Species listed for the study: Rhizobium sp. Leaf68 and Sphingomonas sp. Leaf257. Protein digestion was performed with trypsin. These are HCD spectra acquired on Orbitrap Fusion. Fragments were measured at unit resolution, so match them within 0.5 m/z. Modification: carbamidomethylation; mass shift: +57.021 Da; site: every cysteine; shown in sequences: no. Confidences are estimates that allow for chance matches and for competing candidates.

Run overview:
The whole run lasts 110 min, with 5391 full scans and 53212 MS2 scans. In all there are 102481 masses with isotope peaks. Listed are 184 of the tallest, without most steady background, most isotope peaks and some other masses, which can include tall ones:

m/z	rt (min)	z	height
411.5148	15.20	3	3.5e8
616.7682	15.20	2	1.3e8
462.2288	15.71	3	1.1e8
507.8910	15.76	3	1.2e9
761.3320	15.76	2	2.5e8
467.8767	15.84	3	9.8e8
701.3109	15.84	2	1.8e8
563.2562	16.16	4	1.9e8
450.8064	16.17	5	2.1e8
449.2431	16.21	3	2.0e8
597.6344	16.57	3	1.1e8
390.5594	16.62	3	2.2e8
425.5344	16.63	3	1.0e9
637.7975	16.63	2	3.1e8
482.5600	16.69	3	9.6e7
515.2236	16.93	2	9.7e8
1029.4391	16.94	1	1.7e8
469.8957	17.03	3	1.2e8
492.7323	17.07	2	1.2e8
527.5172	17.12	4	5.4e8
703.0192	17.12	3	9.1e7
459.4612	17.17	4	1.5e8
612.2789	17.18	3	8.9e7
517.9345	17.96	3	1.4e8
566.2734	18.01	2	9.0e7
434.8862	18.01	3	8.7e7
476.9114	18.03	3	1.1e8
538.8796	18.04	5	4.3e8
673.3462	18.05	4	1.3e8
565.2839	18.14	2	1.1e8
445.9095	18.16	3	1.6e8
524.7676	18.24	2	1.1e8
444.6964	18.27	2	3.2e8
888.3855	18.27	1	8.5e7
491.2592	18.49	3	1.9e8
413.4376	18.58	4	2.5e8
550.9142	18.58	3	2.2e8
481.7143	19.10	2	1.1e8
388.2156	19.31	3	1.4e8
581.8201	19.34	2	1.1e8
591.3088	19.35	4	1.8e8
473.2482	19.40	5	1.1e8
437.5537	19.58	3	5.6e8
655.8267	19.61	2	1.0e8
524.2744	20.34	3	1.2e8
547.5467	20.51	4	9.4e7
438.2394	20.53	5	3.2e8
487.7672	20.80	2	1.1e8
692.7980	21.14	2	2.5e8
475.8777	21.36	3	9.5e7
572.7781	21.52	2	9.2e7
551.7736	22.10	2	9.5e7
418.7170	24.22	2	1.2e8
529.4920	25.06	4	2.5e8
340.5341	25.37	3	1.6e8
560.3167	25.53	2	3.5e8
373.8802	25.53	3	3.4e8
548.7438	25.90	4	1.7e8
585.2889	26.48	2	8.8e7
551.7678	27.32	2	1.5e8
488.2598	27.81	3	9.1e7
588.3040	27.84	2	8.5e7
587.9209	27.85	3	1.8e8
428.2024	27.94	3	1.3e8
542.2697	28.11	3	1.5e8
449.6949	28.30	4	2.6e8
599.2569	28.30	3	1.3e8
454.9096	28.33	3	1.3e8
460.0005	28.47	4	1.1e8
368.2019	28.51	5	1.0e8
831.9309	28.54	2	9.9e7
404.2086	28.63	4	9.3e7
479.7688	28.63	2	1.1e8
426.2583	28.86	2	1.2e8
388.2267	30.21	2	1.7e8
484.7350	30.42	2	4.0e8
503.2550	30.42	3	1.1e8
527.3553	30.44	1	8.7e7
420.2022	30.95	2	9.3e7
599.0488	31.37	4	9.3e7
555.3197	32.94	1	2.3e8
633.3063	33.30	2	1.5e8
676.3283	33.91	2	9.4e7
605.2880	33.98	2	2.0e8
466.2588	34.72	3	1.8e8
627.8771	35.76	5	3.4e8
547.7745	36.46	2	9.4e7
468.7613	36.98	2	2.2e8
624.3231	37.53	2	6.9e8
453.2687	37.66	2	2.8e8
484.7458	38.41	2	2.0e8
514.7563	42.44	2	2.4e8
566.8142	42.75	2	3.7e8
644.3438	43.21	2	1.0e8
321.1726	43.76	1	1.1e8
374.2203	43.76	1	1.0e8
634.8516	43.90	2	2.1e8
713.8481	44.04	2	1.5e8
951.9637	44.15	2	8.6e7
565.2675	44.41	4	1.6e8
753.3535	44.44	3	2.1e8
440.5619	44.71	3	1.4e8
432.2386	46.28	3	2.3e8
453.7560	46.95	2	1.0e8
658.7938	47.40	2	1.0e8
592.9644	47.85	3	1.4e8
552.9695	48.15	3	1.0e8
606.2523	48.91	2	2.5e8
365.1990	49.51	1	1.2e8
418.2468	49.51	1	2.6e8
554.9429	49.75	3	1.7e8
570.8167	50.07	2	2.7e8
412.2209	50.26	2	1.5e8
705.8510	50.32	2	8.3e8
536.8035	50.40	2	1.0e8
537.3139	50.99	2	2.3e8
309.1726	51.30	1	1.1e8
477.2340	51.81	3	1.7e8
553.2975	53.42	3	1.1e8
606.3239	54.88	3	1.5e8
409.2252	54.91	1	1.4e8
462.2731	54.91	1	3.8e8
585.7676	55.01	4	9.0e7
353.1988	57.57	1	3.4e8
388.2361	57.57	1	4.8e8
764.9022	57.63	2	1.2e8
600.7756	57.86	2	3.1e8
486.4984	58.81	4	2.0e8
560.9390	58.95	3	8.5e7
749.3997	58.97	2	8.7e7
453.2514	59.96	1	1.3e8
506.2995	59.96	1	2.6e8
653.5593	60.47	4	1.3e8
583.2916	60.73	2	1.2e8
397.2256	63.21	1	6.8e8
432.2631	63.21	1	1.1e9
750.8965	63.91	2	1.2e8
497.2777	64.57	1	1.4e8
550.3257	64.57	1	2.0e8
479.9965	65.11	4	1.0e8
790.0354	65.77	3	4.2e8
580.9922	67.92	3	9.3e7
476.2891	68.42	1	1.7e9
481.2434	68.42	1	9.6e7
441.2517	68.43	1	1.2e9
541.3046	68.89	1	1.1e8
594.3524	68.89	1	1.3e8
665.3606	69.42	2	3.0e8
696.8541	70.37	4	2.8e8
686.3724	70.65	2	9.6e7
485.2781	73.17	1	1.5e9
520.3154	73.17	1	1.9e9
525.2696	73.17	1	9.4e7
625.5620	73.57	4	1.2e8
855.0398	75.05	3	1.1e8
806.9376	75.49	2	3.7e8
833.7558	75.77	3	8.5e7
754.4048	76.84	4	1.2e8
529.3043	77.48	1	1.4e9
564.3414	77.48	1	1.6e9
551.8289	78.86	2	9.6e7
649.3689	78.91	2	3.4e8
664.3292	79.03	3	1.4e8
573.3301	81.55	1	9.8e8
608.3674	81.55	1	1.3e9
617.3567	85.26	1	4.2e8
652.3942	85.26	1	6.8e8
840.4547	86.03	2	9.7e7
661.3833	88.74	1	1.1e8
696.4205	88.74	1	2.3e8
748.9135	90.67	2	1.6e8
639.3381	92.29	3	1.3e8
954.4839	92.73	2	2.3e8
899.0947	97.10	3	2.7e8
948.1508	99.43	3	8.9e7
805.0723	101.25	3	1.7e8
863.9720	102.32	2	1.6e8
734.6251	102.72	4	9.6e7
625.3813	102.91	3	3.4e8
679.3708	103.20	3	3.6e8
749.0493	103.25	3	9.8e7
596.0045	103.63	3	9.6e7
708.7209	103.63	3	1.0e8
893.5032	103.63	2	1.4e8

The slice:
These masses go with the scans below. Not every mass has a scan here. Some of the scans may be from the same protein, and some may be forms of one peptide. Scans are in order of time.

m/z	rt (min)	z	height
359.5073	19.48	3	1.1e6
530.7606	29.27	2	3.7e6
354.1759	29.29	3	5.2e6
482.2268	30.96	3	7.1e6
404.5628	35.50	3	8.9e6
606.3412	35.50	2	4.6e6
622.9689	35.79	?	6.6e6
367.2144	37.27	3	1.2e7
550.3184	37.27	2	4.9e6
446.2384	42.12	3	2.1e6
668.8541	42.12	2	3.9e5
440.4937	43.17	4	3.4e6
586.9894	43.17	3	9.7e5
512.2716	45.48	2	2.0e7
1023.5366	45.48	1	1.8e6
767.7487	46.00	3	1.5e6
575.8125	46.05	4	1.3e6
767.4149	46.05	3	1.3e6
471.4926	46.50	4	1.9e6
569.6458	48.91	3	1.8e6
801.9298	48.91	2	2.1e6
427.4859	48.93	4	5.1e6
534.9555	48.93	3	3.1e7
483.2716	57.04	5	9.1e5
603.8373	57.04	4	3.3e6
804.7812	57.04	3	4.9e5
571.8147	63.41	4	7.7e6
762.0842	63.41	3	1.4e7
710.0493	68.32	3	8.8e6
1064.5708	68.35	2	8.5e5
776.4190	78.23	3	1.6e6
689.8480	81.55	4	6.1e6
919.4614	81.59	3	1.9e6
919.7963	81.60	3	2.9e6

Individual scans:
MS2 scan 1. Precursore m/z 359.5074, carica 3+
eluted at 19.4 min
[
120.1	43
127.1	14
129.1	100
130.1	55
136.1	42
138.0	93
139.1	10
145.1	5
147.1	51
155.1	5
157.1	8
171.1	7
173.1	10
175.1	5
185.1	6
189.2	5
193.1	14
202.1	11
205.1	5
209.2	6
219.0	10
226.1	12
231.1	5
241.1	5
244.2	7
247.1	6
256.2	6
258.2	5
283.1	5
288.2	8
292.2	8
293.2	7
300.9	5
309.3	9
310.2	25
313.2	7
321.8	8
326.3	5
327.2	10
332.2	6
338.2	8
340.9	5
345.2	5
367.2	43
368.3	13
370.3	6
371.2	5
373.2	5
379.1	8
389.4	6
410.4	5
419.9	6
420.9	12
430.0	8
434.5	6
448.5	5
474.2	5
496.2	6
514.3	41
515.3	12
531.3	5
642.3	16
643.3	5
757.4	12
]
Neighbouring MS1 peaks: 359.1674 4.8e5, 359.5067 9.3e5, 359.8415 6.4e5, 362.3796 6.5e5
Assignments:
147.1,y1
310.2,y2
367.2,y3
514.3,y4
642.3,y5
321.8,y5^2
757.4,y6
379.1,y6^2
219.0,b2
129.1,y1-H2O
420.9,y7-H2O^2
202.1,b2-NH3
120.1,immonium F
136.1,immonium Y
368.3,y3+i
515.3,y4+i
643.3,y5+i
Candidate peptides:
1) AM[Oxidation]TDKFGYK [very strong, 99%]

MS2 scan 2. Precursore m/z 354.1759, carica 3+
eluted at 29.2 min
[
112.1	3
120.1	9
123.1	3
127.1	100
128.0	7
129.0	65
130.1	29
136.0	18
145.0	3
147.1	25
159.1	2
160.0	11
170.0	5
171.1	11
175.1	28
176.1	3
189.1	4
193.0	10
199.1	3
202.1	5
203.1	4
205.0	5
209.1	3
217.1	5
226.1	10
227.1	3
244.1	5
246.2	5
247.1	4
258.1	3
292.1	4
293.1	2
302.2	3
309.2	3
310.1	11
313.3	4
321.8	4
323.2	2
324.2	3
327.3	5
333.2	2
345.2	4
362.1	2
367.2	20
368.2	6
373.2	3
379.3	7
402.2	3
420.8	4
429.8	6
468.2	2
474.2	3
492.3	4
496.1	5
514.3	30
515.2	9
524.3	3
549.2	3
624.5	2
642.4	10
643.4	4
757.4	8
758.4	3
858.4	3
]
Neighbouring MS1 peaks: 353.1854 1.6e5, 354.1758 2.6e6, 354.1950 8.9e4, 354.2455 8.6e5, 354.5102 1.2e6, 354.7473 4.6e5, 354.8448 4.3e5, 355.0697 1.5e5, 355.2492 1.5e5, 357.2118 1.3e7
Compared with scan 1, this peptide measures about 15.99 Da lighter. The peaks in common include scan 1's y1, y2, y3, y4, y5, y5^2, y6 and y6^2.
Assignments:
147.1,y1
310.1,y2
367.2,y3
514.3,y4
642.4,y5
321.8,y5^2
757.4,y6
379.3,y6^2
858.4,y7
429.8,y7^2
129.0,y1-H2O
175.1,a2
120.1,immonium F
136.0,immonium Y
368.2,y3+i
515.2,y4+i
643.4,y5+i
758.4,y6+i
Candidate peptides:
1) AMTDKFGYK [very strong, 99%]

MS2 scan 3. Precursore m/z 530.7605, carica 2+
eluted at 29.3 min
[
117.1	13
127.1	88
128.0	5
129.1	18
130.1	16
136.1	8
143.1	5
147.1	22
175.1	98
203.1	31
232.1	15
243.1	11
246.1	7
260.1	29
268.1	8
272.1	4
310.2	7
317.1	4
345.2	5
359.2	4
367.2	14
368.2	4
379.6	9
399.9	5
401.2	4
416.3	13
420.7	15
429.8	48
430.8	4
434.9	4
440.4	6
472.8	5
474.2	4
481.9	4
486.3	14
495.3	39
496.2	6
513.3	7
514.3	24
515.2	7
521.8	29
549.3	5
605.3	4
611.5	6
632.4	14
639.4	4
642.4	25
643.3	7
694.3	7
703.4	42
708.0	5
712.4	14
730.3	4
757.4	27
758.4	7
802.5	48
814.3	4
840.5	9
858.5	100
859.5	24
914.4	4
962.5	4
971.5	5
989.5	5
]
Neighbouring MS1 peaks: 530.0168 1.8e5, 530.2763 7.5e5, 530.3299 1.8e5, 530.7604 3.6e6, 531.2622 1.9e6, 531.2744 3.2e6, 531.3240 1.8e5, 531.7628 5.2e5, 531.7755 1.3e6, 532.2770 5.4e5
Same neutral mass as scan 2, in a different charge state and at about the same time. Shared peaks include that scan's y1, y2, y3, y4, y5, y6, y7 and y7^2.
Assignments:
147.1,y1
310.2,y2
367.2,y3
514.3,y4
642.4,y5
757.4,y6
858.5,y7
429.8,y7^2
989.5,y8
495.3,y8^2
203.1,b2
694.3,b6
914.4,b8
129.1,y1-H2O
840.5,y7-H2O
420.7,y7-H2O^2
971.5,y8-H2O
486.3,y8-H2O^2
401.2,b4-H2O
175.1,a2
521.8,precursor-H2O^2
136.1,immonium Y
368.2,y3+i
515.2,y4+i
643.3,y5+i
758.4,y6+i
859.5,y7+i
Candidate peptides:
1) AMTDKFGYK [very strong, 99%]

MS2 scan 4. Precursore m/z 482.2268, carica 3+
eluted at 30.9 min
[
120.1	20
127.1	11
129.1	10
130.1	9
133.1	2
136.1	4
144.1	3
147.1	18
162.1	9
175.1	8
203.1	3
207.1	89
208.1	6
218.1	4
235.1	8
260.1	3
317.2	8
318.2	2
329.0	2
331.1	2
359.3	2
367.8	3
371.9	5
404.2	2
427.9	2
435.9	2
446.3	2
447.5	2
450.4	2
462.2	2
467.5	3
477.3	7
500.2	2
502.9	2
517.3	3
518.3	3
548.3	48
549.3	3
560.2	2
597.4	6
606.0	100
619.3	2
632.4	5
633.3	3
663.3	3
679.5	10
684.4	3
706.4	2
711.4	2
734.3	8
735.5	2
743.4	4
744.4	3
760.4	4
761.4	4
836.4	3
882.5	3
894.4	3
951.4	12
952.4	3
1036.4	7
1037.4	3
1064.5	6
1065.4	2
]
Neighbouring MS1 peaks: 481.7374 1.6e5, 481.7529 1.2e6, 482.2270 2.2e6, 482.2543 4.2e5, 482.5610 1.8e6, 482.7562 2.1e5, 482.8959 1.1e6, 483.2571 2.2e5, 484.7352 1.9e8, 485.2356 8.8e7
Assignments:
147.1,y1
317.2,y3
477.3,y4
548.3,y5
711.4,y6
882.5,y8
606.0,y11^2
679.5,y12^2
235.1,b2
734.3,b7
367.8,b7^2
129.1,y1-H2O
951.4,b9-NH3
207.1,a2
120.1,immonium F
136.1,immonium Y
549.3,y5+i
735.5,b7+i
952.4,b9-NH3+i
Candidate peptides:
1) SFDGRGNYACGIK [moderate, 70%]
2) SFDGRGNYACGLK [very weak, 25%]
The sequence fits with Ile and with Leu.

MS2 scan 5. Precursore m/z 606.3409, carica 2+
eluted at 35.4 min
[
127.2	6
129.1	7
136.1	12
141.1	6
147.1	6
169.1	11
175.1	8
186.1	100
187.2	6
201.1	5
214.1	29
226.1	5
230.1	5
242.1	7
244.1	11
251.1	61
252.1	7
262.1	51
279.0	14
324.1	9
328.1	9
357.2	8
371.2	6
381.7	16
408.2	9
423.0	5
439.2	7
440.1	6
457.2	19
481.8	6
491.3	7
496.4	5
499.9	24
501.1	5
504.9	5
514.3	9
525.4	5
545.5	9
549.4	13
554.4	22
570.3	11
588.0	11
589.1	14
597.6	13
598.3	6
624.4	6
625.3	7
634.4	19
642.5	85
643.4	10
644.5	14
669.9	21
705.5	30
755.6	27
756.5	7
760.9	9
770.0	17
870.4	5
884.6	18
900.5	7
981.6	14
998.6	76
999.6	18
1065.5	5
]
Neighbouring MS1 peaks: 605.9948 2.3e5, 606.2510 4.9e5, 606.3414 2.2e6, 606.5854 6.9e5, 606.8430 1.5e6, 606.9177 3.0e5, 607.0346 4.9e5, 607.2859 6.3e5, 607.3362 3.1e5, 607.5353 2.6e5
Assignments:
147.1,y1
545.5,y4
642.5,y5
755.6,y6
884.6,y7
998.6,y8
499.9,y8^2
549.4,y9^2
214.1,b2
328.1,b3
457.2,b4
570.3,b5
1065.5,b9
129.1,y1-H2O
624.4,y5-H2O
625.3,y5-NH3
981.6,y8-NH3
439.2,b4-H2O
186.1,a2
597.6,precursor-H2O^2
643.4,y5+i
756.5,y6+i
999.6,y8+i
Candidate peptides:
1) NVNEIPRIEK [very strong, 99%]

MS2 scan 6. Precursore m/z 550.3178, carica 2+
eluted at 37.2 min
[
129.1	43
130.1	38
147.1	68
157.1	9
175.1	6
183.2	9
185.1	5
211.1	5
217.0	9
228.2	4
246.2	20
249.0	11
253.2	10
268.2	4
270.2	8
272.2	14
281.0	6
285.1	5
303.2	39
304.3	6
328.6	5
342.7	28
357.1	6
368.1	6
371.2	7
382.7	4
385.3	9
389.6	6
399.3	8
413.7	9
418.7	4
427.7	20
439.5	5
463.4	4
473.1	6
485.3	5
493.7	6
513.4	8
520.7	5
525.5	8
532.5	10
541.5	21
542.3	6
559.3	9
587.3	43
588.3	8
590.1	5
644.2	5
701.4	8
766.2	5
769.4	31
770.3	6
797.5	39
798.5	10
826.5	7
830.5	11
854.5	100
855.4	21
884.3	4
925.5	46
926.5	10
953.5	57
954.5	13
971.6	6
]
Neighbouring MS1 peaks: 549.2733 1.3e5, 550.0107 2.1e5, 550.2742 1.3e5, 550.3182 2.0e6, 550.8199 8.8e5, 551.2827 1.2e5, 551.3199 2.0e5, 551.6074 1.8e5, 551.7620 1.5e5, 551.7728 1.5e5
Assignments:
147.1,y1
246.2,y2
303.2,y3
513.4,y5
701.4,y7
830.5,y8
270.2,b2
399.3,b3
587.3,b5
797.5,b7
854.5,b8
953.5,b9
129.1,y1-H2O
228.2,y2-H2O
253.2,b2-NH3
371.2,a3
826.5,a8
541.5,precursor-H2O^2
588.3,b5+i
798.5,b7+i
855.4,b8+i
954.5,b9+i
Candidate peptides:
1) LREGMPIGVK [very strong, 99%]

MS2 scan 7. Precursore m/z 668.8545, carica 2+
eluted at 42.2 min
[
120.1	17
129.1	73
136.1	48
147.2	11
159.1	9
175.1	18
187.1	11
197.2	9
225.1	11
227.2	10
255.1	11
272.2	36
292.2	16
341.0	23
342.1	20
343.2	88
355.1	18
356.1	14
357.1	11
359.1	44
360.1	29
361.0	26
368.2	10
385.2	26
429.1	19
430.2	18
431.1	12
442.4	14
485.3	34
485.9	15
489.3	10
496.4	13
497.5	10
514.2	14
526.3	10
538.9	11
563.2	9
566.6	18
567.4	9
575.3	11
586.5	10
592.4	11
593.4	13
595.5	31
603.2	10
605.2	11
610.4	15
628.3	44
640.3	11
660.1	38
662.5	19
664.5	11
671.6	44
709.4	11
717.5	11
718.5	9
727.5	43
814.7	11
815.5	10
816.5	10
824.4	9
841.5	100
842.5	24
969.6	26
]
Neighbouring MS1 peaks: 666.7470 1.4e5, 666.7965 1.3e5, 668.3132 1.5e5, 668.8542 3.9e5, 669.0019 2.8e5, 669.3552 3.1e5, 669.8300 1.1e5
Assignments:
175.1,y1
272.2,y2
385.2,y3
514.2,y4
628.3,y5
727.5,y6
841.5,y7
969.6,y8
485.3,y8^2
595.5,y10^2
368.2,b3
496.4,b4
610.4,b5
709.4,b6
255.1,y2-NH3
187.1,b2-H2O
593.4,b5-NH3
660.1,precursor-H2O^2
136.1,immonium Y
842.5,y7+i
Candidate peptides:
1) FGYKNVNEIPR [very strong, 99%]

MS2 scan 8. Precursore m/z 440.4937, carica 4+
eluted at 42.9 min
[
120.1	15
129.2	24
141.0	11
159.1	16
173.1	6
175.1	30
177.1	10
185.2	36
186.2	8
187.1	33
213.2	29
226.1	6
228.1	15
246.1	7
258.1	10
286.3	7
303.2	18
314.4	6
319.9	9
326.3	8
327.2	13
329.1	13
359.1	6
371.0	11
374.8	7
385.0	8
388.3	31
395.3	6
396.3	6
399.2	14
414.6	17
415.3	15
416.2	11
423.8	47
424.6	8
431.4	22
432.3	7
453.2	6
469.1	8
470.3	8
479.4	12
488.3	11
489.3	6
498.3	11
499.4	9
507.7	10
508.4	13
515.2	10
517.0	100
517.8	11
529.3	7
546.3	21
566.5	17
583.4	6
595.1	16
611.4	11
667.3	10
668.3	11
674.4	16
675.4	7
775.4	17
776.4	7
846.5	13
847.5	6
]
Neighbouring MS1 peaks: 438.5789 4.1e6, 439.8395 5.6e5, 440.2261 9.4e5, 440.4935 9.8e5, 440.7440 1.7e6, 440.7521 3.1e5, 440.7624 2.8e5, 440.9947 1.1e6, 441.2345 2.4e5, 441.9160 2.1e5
Assignments:
175.1,y1
303.2,y2
431.4,y3
546.3,y4
674.4,y5
775.4,y6
388.3,y6^2
846.5,y7
423.8,y7^2
488.3,y8^2
517.0,y9^2
566.5,y10^2
595.1,y11^2
213.2,b2
326.3,b3
185.2,a2
432.3,y3+i
675.4,y5+i
776.4,y6+i
847.5,y7+i
Candidate peptides:
1) IVLNMGVGEATQDKKR [very strong, 99%]

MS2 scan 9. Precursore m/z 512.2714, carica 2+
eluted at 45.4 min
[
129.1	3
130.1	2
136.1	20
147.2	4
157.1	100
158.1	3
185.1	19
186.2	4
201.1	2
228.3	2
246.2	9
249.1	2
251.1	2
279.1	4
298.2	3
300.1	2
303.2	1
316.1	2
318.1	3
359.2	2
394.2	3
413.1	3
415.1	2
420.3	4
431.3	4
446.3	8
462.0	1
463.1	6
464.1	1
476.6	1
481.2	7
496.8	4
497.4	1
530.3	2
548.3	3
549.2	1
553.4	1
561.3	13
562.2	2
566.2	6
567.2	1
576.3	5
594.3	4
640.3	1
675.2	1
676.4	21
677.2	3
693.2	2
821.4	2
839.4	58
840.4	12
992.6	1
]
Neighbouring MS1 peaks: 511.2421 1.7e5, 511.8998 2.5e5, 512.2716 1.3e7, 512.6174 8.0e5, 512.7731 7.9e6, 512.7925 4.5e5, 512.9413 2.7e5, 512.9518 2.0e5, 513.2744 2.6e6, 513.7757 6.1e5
Assignments:
147.2,y1
246.2,y2
359.2,y3
446.3,y4
561.3,y5
676.4,y6
839.4,y7
420.3,y7^2
185.1,b2
463.1,b4
129.1,y1-H2O
157.1,a2
136.1,immonium Y
464.1,b4+i
562.2,y5+i
677.2,y6+i
840.4,y7+i
Candidate peptides:
1) AIYDDSIVK [very strong, 99%]

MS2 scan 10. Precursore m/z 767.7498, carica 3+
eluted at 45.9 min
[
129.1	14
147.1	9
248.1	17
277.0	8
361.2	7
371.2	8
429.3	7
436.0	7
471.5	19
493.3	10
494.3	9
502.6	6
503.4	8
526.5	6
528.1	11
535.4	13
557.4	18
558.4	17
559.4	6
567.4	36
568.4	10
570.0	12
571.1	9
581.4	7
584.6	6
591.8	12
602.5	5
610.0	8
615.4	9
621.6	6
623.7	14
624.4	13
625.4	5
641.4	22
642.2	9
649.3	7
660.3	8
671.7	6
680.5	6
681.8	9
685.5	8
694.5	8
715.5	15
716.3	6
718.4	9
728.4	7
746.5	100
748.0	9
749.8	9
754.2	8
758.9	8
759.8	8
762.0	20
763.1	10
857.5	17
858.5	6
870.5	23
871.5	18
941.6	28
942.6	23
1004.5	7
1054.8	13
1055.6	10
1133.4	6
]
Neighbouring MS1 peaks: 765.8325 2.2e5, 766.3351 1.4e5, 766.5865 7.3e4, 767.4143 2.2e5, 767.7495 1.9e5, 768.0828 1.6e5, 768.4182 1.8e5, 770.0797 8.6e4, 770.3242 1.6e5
Assignments:
147.1,y1
248.1,y2
361.2,y3
557.4,y5
685.5,y6
870.5,y8
436.0,y8^2
941.6,y9
471.5,y9^2
1054.8,y10
528.1,y10^2
584.6,y11^2
371.2,b3
641.4,b6
728.4,b7
857.5,b8
429.3,b8^2
1004.5,b9
1133.4,b10
567.4,b10^2
623.7,b11^2
680.5,b12^2
129.1,a1 or y1-H2O
642.2,b6+i
858.5,b8+i
1055.6,y10+i
Candidate peptides:
1) RVDQAASEM[Oxidation]ELIAGQKPVITK with an M+1 precursor [very strong, 99%]

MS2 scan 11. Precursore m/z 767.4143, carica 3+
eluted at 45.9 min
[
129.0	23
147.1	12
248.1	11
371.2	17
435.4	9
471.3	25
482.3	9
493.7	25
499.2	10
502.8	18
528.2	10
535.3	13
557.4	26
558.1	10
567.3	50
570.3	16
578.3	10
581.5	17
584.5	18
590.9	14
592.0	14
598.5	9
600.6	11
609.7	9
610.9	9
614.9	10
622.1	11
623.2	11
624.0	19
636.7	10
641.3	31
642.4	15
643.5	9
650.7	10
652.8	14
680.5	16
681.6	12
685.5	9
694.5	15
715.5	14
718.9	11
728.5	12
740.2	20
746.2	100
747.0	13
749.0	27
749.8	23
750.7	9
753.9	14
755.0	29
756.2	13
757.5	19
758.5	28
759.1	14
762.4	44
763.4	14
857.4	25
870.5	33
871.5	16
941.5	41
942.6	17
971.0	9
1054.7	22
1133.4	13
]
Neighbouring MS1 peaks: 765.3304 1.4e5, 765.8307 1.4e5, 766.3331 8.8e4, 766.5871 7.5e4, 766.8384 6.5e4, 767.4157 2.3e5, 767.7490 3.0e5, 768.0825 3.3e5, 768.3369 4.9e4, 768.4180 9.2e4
Assignments:
147.1,y1
248.1,y2
557.4,y5
685.5,y6
870.5,y8
941.5,y9
1054.7,y10
528.2,y10^2
584.5,y11^2
371.2,b3
499.2,b4
570.3,b5
641.3,b6
728.5,b7
857.4,b8
502.8,b9^2
1133.4,b10
567.3,b10^2
624.0,b11^2
680.5,b12^2
971.0,b18^2
471.3,a4 or y9^2
482.3,b4-NH3 or y13^3
642.4,b6+i
871.5,y8+i
942.6,y9+i
Candidate peptides:
1) RVDQAASEM[Oxidation]ELIAGQKPVITK [very strong, 99%]

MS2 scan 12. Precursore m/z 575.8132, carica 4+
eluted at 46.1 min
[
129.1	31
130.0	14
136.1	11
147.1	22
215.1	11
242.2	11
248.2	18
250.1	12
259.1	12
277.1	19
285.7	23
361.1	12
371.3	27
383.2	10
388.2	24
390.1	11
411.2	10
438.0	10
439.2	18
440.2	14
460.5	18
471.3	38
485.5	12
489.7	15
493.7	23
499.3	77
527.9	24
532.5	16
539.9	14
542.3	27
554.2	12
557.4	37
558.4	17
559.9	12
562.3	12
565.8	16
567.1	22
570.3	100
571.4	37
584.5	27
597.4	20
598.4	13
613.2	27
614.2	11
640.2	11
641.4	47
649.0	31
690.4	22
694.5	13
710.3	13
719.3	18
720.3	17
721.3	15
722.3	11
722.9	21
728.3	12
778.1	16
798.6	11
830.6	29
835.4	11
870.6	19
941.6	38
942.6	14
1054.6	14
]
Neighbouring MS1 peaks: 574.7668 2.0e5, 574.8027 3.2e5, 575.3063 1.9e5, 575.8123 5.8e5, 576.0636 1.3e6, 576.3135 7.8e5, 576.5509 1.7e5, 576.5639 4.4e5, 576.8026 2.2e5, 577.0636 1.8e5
Same neutral mass as scan 11, in a different charge state and at about the same time. Recurring here: that scan's y1, y2, y5, y8, y9, y10, y10^2 and y11^2.
Assignments:
147.1,y1
248.2,y2
361.1,y3
460.5,y4
557.4,y5
870.6,y8
941.6,y9
1054.6,y10
527.9,y10^2
584.5,y11^2
649.0,y12^2
722.9,y13^2
830.6,y15^2
371.3,b3
499.3,b4
570.3,b5
285.7,b5^2
641.4,b6
728.3,b7
471.3,y9^2 or a4
558.4,y5+i
571.4,b5+i
942.6,y9+i
Candidate peptides:
1) RVDQAASEM[Oxidation]ELIAGQKPVITK [very strong, 99%]

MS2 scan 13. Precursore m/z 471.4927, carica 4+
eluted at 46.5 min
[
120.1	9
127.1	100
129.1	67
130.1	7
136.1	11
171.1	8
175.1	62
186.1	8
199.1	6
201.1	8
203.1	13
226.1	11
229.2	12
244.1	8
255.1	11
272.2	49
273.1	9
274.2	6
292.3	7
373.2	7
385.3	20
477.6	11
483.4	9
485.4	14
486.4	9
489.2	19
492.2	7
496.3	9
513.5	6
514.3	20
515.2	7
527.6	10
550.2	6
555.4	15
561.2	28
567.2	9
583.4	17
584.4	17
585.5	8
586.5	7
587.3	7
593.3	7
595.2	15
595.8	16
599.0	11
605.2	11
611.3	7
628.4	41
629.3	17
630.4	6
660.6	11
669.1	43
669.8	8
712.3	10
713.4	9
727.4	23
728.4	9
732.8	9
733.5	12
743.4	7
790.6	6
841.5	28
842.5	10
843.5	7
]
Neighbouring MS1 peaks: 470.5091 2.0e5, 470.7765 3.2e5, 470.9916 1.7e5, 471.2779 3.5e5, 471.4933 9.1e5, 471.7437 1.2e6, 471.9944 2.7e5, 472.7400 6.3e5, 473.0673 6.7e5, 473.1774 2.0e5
Relative to scan 7, this peptide measures about 546.25 Da heavier. Shared peaks include that scan's y2, y3, y4, y5, y6, y7 and y8^2.
Assignments:
272.2,y2
385.3,y3
514.3,y4
628.4,y5
727.4,y6
841.5,y7
485.4,y8^2
669.1,y11^2
732.8,y12^2
790.6,y13^2
203.1,b2
255.1,y2-NH3
496.3,y4-H2O
611.3,y5-NH3
175.1,y1 or a2
120.1,immonium F
136.1,immonium Y
515.2,y4+i
629.3,y5+i
728.4,y6+i
842.5,y7+i
Candidate peptides:
1) AMTDKFGYKNVNEIPR [very strong, 99%]

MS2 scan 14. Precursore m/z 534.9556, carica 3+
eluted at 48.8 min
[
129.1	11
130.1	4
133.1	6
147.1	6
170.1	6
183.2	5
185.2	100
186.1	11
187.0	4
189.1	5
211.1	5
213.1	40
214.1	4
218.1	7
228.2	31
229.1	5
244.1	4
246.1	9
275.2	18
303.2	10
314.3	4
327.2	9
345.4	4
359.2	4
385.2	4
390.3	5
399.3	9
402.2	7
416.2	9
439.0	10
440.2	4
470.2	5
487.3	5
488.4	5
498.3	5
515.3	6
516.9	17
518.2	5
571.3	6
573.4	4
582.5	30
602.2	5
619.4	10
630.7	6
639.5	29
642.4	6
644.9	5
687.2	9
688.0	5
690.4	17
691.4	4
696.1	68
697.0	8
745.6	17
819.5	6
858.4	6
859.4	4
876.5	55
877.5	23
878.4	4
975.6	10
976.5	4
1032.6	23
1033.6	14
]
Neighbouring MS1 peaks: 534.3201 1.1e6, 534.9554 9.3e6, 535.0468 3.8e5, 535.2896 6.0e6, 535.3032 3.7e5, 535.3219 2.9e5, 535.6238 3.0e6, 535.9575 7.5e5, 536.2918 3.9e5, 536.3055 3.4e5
Against scan 8, this peptide measures about 156.10 Da lighter. Shared peaks include scan 8's b2. Moved by the same mass: that scan's y2 to 147.1 (y1 here), y3 to 275.2 (y2 here), y4 to 390.3 (y3 here), y5 to 518.2 (y4 here), y6 to 619.4 (y5 here).
Assignments:
147.1,y1
275.2,y2
390.3,y3
518.2,y4
619.4,y5
690.4,y6
819.5,y7
876.5,y8
439.0,y8^2
975.6,y9
488.4,y9^2
1032.6,y10
516.9,y10^2
582.5,y11^2
639.5,y12^2
696.1,y13^2
745.6,y14^2
213.1,b2
571.3,b5
129.1,y1-H2O
858.4,y8-H2O
185.2,a2
691.4,y6+i
877.5,y8+i
976.5,y9+i
1033.6,y10+i
Candidate peptides:
1) IVLNMGVGEATQDKK [very strong, 99%]

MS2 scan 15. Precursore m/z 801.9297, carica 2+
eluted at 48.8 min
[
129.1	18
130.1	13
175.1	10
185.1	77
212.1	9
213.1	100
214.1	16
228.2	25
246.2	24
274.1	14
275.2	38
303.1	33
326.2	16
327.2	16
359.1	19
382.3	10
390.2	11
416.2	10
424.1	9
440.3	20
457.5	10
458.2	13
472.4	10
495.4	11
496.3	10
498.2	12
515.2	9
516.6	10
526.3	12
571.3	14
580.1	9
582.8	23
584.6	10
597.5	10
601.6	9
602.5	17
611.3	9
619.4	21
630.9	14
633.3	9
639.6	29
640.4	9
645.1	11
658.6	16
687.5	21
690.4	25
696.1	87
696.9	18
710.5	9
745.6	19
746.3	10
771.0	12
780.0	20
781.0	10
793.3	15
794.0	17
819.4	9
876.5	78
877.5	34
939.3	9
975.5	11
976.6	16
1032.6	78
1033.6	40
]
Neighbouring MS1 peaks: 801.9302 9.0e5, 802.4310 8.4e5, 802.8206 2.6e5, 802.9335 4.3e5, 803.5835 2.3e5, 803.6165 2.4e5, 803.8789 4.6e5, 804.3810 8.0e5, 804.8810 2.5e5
The same neutral mass as scan 14, in a different charge state and at about the same time. The peaks in common include that scan's y5, y6, y7, y8, y9, y10, y13^2 and y14^2.
Assignments:
275.2,y2
390.2,y3
619.4,y5
690.4,y6
819.4,y7
876.5,y8
975.5,y9
1032.6,y10
696.1,y13^2
745.6,y14^2
213.1,b2
326.2,b3
440.3,b4
571.3,b5
129.1,y1-H2O
611.3,b6-NH3
710.5,b7-NH3
185.1,a2
877.5,y8+i
1033.6,y10+i
Candidate peptides:
1) IVLNMGVGEATQDKK [very strong, 99%]

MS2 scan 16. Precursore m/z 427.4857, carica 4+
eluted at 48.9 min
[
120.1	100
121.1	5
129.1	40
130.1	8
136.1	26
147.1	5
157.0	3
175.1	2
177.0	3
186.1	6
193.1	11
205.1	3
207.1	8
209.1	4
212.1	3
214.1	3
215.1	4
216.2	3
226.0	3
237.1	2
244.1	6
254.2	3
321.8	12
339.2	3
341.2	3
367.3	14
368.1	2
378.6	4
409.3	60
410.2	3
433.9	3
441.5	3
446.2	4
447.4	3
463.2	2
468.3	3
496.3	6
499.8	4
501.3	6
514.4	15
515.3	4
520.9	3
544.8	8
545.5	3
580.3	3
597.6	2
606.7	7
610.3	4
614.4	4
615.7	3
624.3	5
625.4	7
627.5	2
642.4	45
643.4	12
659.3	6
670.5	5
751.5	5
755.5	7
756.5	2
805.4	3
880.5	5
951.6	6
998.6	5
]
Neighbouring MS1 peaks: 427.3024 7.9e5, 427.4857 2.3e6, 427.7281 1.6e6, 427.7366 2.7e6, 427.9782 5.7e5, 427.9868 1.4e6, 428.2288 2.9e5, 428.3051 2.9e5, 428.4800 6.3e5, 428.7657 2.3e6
Against scan 7, this peptide measures about 370.22 Da heavier. The peaks in common include that scan's b4 and b5. Shifted by that mass, divided by the ion's charge: scan 7's y2 to 642.4 (y5 here), y3 to 755.5 (y6 here), y5 to 998.6 (y8 here), y8^2 to 670.5 (y11^2 here).
Assignments:
147.1,y1
642.4,y5
321.8,y5^2
755.5,y6
998.6,y8
499.8,y8^2
670.5,y11^2
205.1,b2
496.3,b4
610.3,b5
129.1,y1-H2O
120.1,immonium F
136.1,immonium Y
643.4,y5+i
756.5,y6+i
Candidate peptides:
1) FGYKNVNEIPRIEK [strong, 90%]

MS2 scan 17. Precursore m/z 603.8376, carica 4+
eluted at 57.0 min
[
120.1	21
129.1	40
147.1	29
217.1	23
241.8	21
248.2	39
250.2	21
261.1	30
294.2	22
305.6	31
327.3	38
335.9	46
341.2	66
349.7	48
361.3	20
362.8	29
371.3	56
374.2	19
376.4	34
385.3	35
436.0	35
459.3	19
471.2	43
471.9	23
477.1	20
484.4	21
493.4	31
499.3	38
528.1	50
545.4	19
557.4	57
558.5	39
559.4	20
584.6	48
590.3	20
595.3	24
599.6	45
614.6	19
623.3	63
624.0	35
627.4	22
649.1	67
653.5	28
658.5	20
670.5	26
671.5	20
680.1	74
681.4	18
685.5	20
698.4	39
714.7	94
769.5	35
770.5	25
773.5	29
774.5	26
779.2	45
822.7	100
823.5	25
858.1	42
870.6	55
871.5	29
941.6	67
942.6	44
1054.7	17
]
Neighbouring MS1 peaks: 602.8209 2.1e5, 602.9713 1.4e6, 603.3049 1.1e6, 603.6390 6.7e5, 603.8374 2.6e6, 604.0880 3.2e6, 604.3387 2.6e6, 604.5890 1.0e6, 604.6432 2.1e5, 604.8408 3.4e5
Compared with scan 12, the neutral mass is about 112.10 Da heavier. Recurring here: that scan's y2, y3, y5, y8, y9, y10, y11^2 and y12^2. Shifted by that mass, divided by the ion's charge: scan 12's y13^2 to 779.2 (y14^2 here).
Assignments:
147.1,y1
248.2,y2
361.3,y3
557.4,y5
685.5,y6
870.6,y8
941.6,y9
1054.7,y10
584.6,y11^2
649.1,y12^2
714.7,y13^2
779.2,y14^2
822.7,y15^2
858.1,y16^2
499.3,b4
250.2,b4^2
627.4,b5
698.4,b6
349.7,b6^2
769.5,b7
385.3,b7^2
493.4,b9^2
623.3,b11^2
680.1,b12^2
129.1,y1-H2O
681.4,b6-NH3
599.6,precursor-H2O^4
871.5,y8+i
942.6,y9+i
Candidate peptides:
1) KRVDQAASEMELIAGQKPVITK [very strong, 99%]

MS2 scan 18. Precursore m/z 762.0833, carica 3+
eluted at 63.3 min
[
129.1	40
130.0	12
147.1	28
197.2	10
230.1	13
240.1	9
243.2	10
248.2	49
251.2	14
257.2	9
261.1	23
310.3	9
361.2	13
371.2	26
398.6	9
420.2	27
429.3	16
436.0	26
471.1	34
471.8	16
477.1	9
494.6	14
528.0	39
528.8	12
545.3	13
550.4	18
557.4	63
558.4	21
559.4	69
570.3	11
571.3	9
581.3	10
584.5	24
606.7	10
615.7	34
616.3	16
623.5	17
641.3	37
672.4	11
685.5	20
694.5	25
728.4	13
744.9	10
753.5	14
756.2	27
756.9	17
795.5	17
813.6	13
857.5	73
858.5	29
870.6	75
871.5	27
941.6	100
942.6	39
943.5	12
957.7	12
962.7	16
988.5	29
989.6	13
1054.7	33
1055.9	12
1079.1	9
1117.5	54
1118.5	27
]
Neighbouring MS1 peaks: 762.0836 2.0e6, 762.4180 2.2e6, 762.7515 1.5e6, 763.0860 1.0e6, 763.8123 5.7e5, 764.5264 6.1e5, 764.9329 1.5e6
Compared with scan 11, this peptide measures about 15.99 Da lighter. Recurring here: that scan's y2, y5, y6, y8, y9, y10, y10^2 and y11^2. Moved by the same mass, divided by the ion's charge: that scan's b10 to 1117.5, b10^2 to 559.4, b11^2 to 615.7, b12^2 to 672.4, b18^2 to 962.7.
Assignments:
147.1,y1
248.2,y2
361.2,y3
557.4,y5
685.5,y6
870.6,y8
436.0,y8^2
941.6,y9
1054.7,y10
528.0,y10^2
584.5,y11^2
957.7,y18^2
371.2,b3
570.3,b5
641.3,b6
728.4,b7
857.5,b8
429.3,b8^2
988.5,b9
1117.5,b10
559.4,b10^2
615.7,b11^2
672.4,b12^2
962.7,b18^2
230.1,y2-H2O
550.4,b10-H2O^2
813.6,y7 or y15-H2O^2
756.2,precursor-H2O^3
558.4,y5+i
858.5,b8+i
871.5,y8+i
942.6,y9+i
989.6,b9+i
1118.5,b10+i
Candidate peptides:
1) RVDQAASEMELIAGQKPVITK [very strong, 99%]

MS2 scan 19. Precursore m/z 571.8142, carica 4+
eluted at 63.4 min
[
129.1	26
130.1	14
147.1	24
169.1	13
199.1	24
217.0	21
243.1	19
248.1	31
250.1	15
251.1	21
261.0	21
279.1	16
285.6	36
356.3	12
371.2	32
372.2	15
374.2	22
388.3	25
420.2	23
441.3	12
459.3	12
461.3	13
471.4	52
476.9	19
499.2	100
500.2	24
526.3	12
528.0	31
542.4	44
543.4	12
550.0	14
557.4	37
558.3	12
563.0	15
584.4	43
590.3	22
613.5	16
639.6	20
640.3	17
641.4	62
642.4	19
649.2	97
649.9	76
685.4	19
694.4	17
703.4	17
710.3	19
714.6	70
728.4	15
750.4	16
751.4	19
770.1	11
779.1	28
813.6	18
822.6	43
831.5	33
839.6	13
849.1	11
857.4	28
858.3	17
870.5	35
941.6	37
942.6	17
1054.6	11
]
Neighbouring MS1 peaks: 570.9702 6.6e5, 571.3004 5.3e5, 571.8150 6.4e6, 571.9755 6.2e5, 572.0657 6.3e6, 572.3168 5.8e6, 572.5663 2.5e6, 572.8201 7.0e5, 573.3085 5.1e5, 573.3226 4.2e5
Same neutral mass as scan 18, at another charge and at about the same time. Shared peaks include that scan's y2, y5, y6, y8, y9, y10, y10^2 and y11^2.
Assignments:
147.1,y1
248.1,y2
557.4,y5
685.4,y6
813.6,y7
870.5,y8
941.6,y9
471.4,y9^2
1054.6,y10
528.0,y10^2
584.4,y11^2
649.2,y12^2
714.6,y13^2
476.9,y13^3
779.1,y14^2
822.6,y15^2
371.2,b3
499.2,b4
250.1,b4^2
285.6,b5^2
641.4,b6
728.4,b7
857.4,b8
770.1,y14-H2O^2
849.1,y16-H2O^2
129.1,a1 or y1-H2O
710.3,b7-H2O or y20^3
500.2,b4+i
558.3,y5+i
642.4,b6+i
858.3,b8+i
942.6,y9+i
Candidate peptides:
1) RVDQAASEMELIAGQKPVITK [very strong, 99%]

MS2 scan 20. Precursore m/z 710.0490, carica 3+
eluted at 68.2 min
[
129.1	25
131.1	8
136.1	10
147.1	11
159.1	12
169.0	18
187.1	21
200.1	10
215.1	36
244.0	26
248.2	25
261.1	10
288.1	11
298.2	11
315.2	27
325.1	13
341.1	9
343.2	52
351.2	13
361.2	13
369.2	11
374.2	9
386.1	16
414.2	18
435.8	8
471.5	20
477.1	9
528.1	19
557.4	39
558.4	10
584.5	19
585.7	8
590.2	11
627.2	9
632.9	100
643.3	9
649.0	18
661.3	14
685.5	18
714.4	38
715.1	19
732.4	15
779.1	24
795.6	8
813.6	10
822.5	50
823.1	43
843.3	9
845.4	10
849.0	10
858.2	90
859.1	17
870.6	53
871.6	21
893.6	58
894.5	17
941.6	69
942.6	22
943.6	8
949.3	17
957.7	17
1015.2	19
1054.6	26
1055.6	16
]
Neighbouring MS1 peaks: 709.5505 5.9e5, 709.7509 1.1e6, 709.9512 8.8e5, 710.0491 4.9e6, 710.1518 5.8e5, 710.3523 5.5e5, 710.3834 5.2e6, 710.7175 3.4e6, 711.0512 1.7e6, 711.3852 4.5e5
Relative to scan 19, the neutral mass is about 156.10 Da lighter. The peaks in common include that scan's y9^2, y10, y10^2, y11^2, y12^2, y13^2, y14^2 and y15^2. Shifted by that mass: that scan's b3 to 215.1 (b2 here), b4 to 343.2 (b3 here).
Assignments:
147.1,y1
248.2,y2
361.2,y3
557.4,y5
685.5,y6
813.6,y7
870.6,y8
435.8,y8^2
941.6,y9
471.5,y9^2
1054.6,y10
528.1,y10^2
584.5,y11^2
649.0,y12^2
714.4,y13^2
779.1,y14^2
822.5,y15^2
858.2,y16^2
893.6,y17^2
957.7,y18^2
1015.2,y19^2
215.1,b2
343.2,b3
414.2,b4
129.1,y1-H2O
795.6,y7-H2O
325.1,b3-H2O
187.1,a2
315.2,a3
558.4,y5+i
871.6,y8+i
942.6,y9+i
1055.6,y10+i
Candidate peptides:
1) VDQAASEMELIAGQKPVITK [very strong, 99%]

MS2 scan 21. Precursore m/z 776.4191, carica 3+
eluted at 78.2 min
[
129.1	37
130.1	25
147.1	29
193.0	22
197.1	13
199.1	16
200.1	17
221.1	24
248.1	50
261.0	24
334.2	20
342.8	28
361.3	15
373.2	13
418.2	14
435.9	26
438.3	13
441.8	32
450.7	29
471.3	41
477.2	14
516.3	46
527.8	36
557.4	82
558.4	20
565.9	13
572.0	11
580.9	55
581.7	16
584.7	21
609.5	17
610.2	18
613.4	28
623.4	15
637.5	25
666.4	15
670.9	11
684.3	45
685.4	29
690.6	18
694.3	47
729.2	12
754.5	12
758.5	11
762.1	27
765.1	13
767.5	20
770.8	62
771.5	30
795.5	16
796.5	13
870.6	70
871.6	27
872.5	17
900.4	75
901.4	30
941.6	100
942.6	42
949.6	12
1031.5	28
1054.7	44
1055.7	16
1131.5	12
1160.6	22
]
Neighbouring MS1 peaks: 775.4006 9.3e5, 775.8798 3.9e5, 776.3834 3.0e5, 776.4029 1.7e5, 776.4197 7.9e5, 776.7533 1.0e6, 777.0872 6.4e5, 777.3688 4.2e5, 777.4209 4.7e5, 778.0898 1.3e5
Relative to scan 18, this peptide measures about 43.01 Da heavier. The peaks in common include scan 18's y5, y6, y8, y8^2, y9, y10, y10^2 and y11^2. Shifted by that mass, divided by the ion's charge: that scan's b5 to 613.4, b6 to 684.3, b7 to 771.5, b8 to 900.4, b8^2 to 450.7.
Assignments:
147.1,y1
248.1,y2
361.3,y3
557.4,y5
685.4,y6
870.6,y8
435.9,y8^2
941.6,y9
471.3,y9^2
1054.7,y10
527.8,y10^2
584.7,y11^2
200.1,b1
613.4,b5
684.3,b6
342.8,b6^2
771.5,b7
900.4,b8
450.7,b8^2
1031.5,b9
516.3,b9^2
1160.6,b10
580.9,b10^2
637.5,b11^2
729.2,b13^2
129.1,y1-H2O
795.5,y7-H2O
666.4,b6-H2O
694.3,b12^2 or b19^3
558.4,y5+i
871.6,y8+i
901.4,b8+i
942.6,y9+i
1055.7,y10+i
Candidate peptides:
1) [Carbamyl]-RVDQAASEMELIAGQKPVITK [moderate, 70%]

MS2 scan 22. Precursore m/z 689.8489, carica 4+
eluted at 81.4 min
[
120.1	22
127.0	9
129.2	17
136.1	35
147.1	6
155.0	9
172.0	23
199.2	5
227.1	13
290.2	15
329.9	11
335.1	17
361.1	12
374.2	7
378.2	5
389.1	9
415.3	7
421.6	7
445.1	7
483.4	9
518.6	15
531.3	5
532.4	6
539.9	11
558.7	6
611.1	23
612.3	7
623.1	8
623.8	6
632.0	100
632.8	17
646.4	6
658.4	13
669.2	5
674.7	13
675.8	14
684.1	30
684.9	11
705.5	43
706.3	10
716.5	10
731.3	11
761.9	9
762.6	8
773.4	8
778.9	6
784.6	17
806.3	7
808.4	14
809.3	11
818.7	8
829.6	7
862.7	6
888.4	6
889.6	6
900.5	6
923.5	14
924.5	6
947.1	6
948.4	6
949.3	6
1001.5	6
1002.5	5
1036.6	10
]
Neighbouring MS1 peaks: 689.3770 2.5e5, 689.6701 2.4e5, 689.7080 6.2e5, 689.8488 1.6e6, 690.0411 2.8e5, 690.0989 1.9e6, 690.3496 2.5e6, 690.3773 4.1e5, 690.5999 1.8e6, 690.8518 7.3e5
Assignments:
147.1,y1
531.3,y4
646.4,y5
923.5,y7
1036.6,y8
705.5,y11^2
761.9,y12^2
818.7,y13^2
947.1,y15^2
731.3,y18^3
784.6,y19^3
808.4,y20^3
172.0,b2
335.1,b3
623.1,b6
129.2,y1-H2O
155.0,b2-NH3
389.1,b4-NH3
632.0,y15^3 or y10^2
674.7,b12^2 or y16^3
120.1,immonium F
136.1,immonium Y
924.5,y7+i
Candidate peptides:
1) GNYACGIKEQIIFPEINYDRIDK [very strong, 99%]

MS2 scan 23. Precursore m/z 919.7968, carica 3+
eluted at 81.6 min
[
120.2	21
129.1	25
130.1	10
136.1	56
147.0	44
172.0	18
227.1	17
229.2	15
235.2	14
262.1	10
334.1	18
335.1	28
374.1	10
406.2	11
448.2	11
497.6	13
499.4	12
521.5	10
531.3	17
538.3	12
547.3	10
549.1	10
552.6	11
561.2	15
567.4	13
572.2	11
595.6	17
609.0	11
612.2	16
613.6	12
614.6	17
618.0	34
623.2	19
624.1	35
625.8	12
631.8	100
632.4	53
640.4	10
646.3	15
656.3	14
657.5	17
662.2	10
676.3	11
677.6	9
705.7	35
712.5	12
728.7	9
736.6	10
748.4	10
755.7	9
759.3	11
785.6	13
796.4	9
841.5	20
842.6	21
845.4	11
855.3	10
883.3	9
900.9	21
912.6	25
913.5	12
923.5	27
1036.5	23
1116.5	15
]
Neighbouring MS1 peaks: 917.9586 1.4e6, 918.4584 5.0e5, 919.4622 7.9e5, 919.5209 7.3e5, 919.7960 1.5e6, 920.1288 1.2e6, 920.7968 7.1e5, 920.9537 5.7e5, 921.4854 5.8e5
Assignments:
147.0,y1
262.1,y2
531.3,y4
646.3,y5
923.5,y7
1036.5,y8
705.7,y11^2
172.0,b2
335.1,b3
406.2,b4
623.2,b6
561.2,b10^2
618.0,b11^2
796.4,b14^2
129.1,y1-H2O
631.8,y15^3 or y10^2
120.2,immonium F
136.1,immonium Y
Candidate peptides:
1) GNYACGIKEQIIFPEINYDRIDK with an M+1 precursor [very strong, 99%]

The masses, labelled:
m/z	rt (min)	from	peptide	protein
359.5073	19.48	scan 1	AM[Oxidation]TDKFGYK	rplE
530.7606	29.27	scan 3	AMTDKFGYK	rplE
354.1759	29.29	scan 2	AMTDKFGYK	rplE
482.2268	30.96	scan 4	SFDGRGNYACGIK (I or L uncertain)	rplE
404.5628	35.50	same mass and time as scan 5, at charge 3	NVNEIPRIEK	rplE
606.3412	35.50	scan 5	NVNEIPRIEK	rplE
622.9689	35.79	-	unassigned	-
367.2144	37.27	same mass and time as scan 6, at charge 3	LREGMPIGVK	rplE
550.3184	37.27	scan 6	LREGMPIGVK	rplE
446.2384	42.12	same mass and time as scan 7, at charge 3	FGYKNVNEIPR	rplE
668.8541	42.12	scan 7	FGYKNVNEIPR	rplE
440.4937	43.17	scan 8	IVLNMGVGEATQDKKR	rplE
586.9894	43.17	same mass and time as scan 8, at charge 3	IVLNMGVGEATQDKKR	rplE
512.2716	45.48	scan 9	AIYDDSIVK	rplE
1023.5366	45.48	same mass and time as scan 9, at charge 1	AIYDDSIVK	rplE
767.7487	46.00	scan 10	RVDQAASEM[Oxidation]ELIAGQKPVITK with an M+1 precursor	rplE
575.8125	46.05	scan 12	RVDQAASEM[Oxidation]ELIAGQKPVITK	rplE
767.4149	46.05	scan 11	RVDQAASEM[Oxidation]ELIAGQKPVITK	rplE
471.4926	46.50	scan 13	AMTDKFGYKNVNEIPR	rplE
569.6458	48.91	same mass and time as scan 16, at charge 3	FGYKNVNEIPRIEK	rplE
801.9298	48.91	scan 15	IVLNMGVGEATQDKK	rplE
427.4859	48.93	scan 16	FGYKNVNEIPRIEK	rplE
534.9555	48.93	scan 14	IVLNMGVGEATQDKK	rplE
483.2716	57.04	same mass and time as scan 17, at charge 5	KRVDQAASEMELIAGQKPVITK	rplE
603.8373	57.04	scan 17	KRVDQAASEMELIAGQKPVITK	rplE
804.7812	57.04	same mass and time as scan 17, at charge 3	KRVDQAASEMELIAGQKPVITK	rplE
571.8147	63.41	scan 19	RVDQAASEMELIAGQKPVITK	rplE
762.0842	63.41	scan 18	RVDQAASEMELIAGQKPVITK	rplE
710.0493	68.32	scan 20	VDQAASEMELIAGQKPVITK	rplE
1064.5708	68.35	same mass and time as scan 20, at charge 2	VDQAASEMELIAGQKPVITK	rplE
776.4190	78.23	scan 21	[Carbamyl]-RVDQAASEMELIAGQKPVITK (uncertain)	rplE, if the peptide is right
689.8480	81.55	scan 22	GNYACGIKEQIIFPEINYDRIDK	rplE
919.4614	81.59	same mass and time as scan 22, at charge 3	GNYACGIKEQIIFPEINYDRIDK	rplE
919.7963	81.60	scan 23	GNYACGIKEQIIFPEINYDRIDK with an M+1 precursor	rplE

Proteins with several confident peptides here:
- Scans 1, 2, 3, 4, 5, 6, 7, 8, 9, 10, 11, 12, 13, 14, 15, 16, 17, 18, 19, 20, 22 and 23: 14 peptides of Large ribosomal subunit protein uL5 (rplE, A0ABU5LV95, Sphingomonas sanguinis). These scans cover residues 10-73, 83-92 and 125-152 of its 193 residues. Scan 21 may belong here too.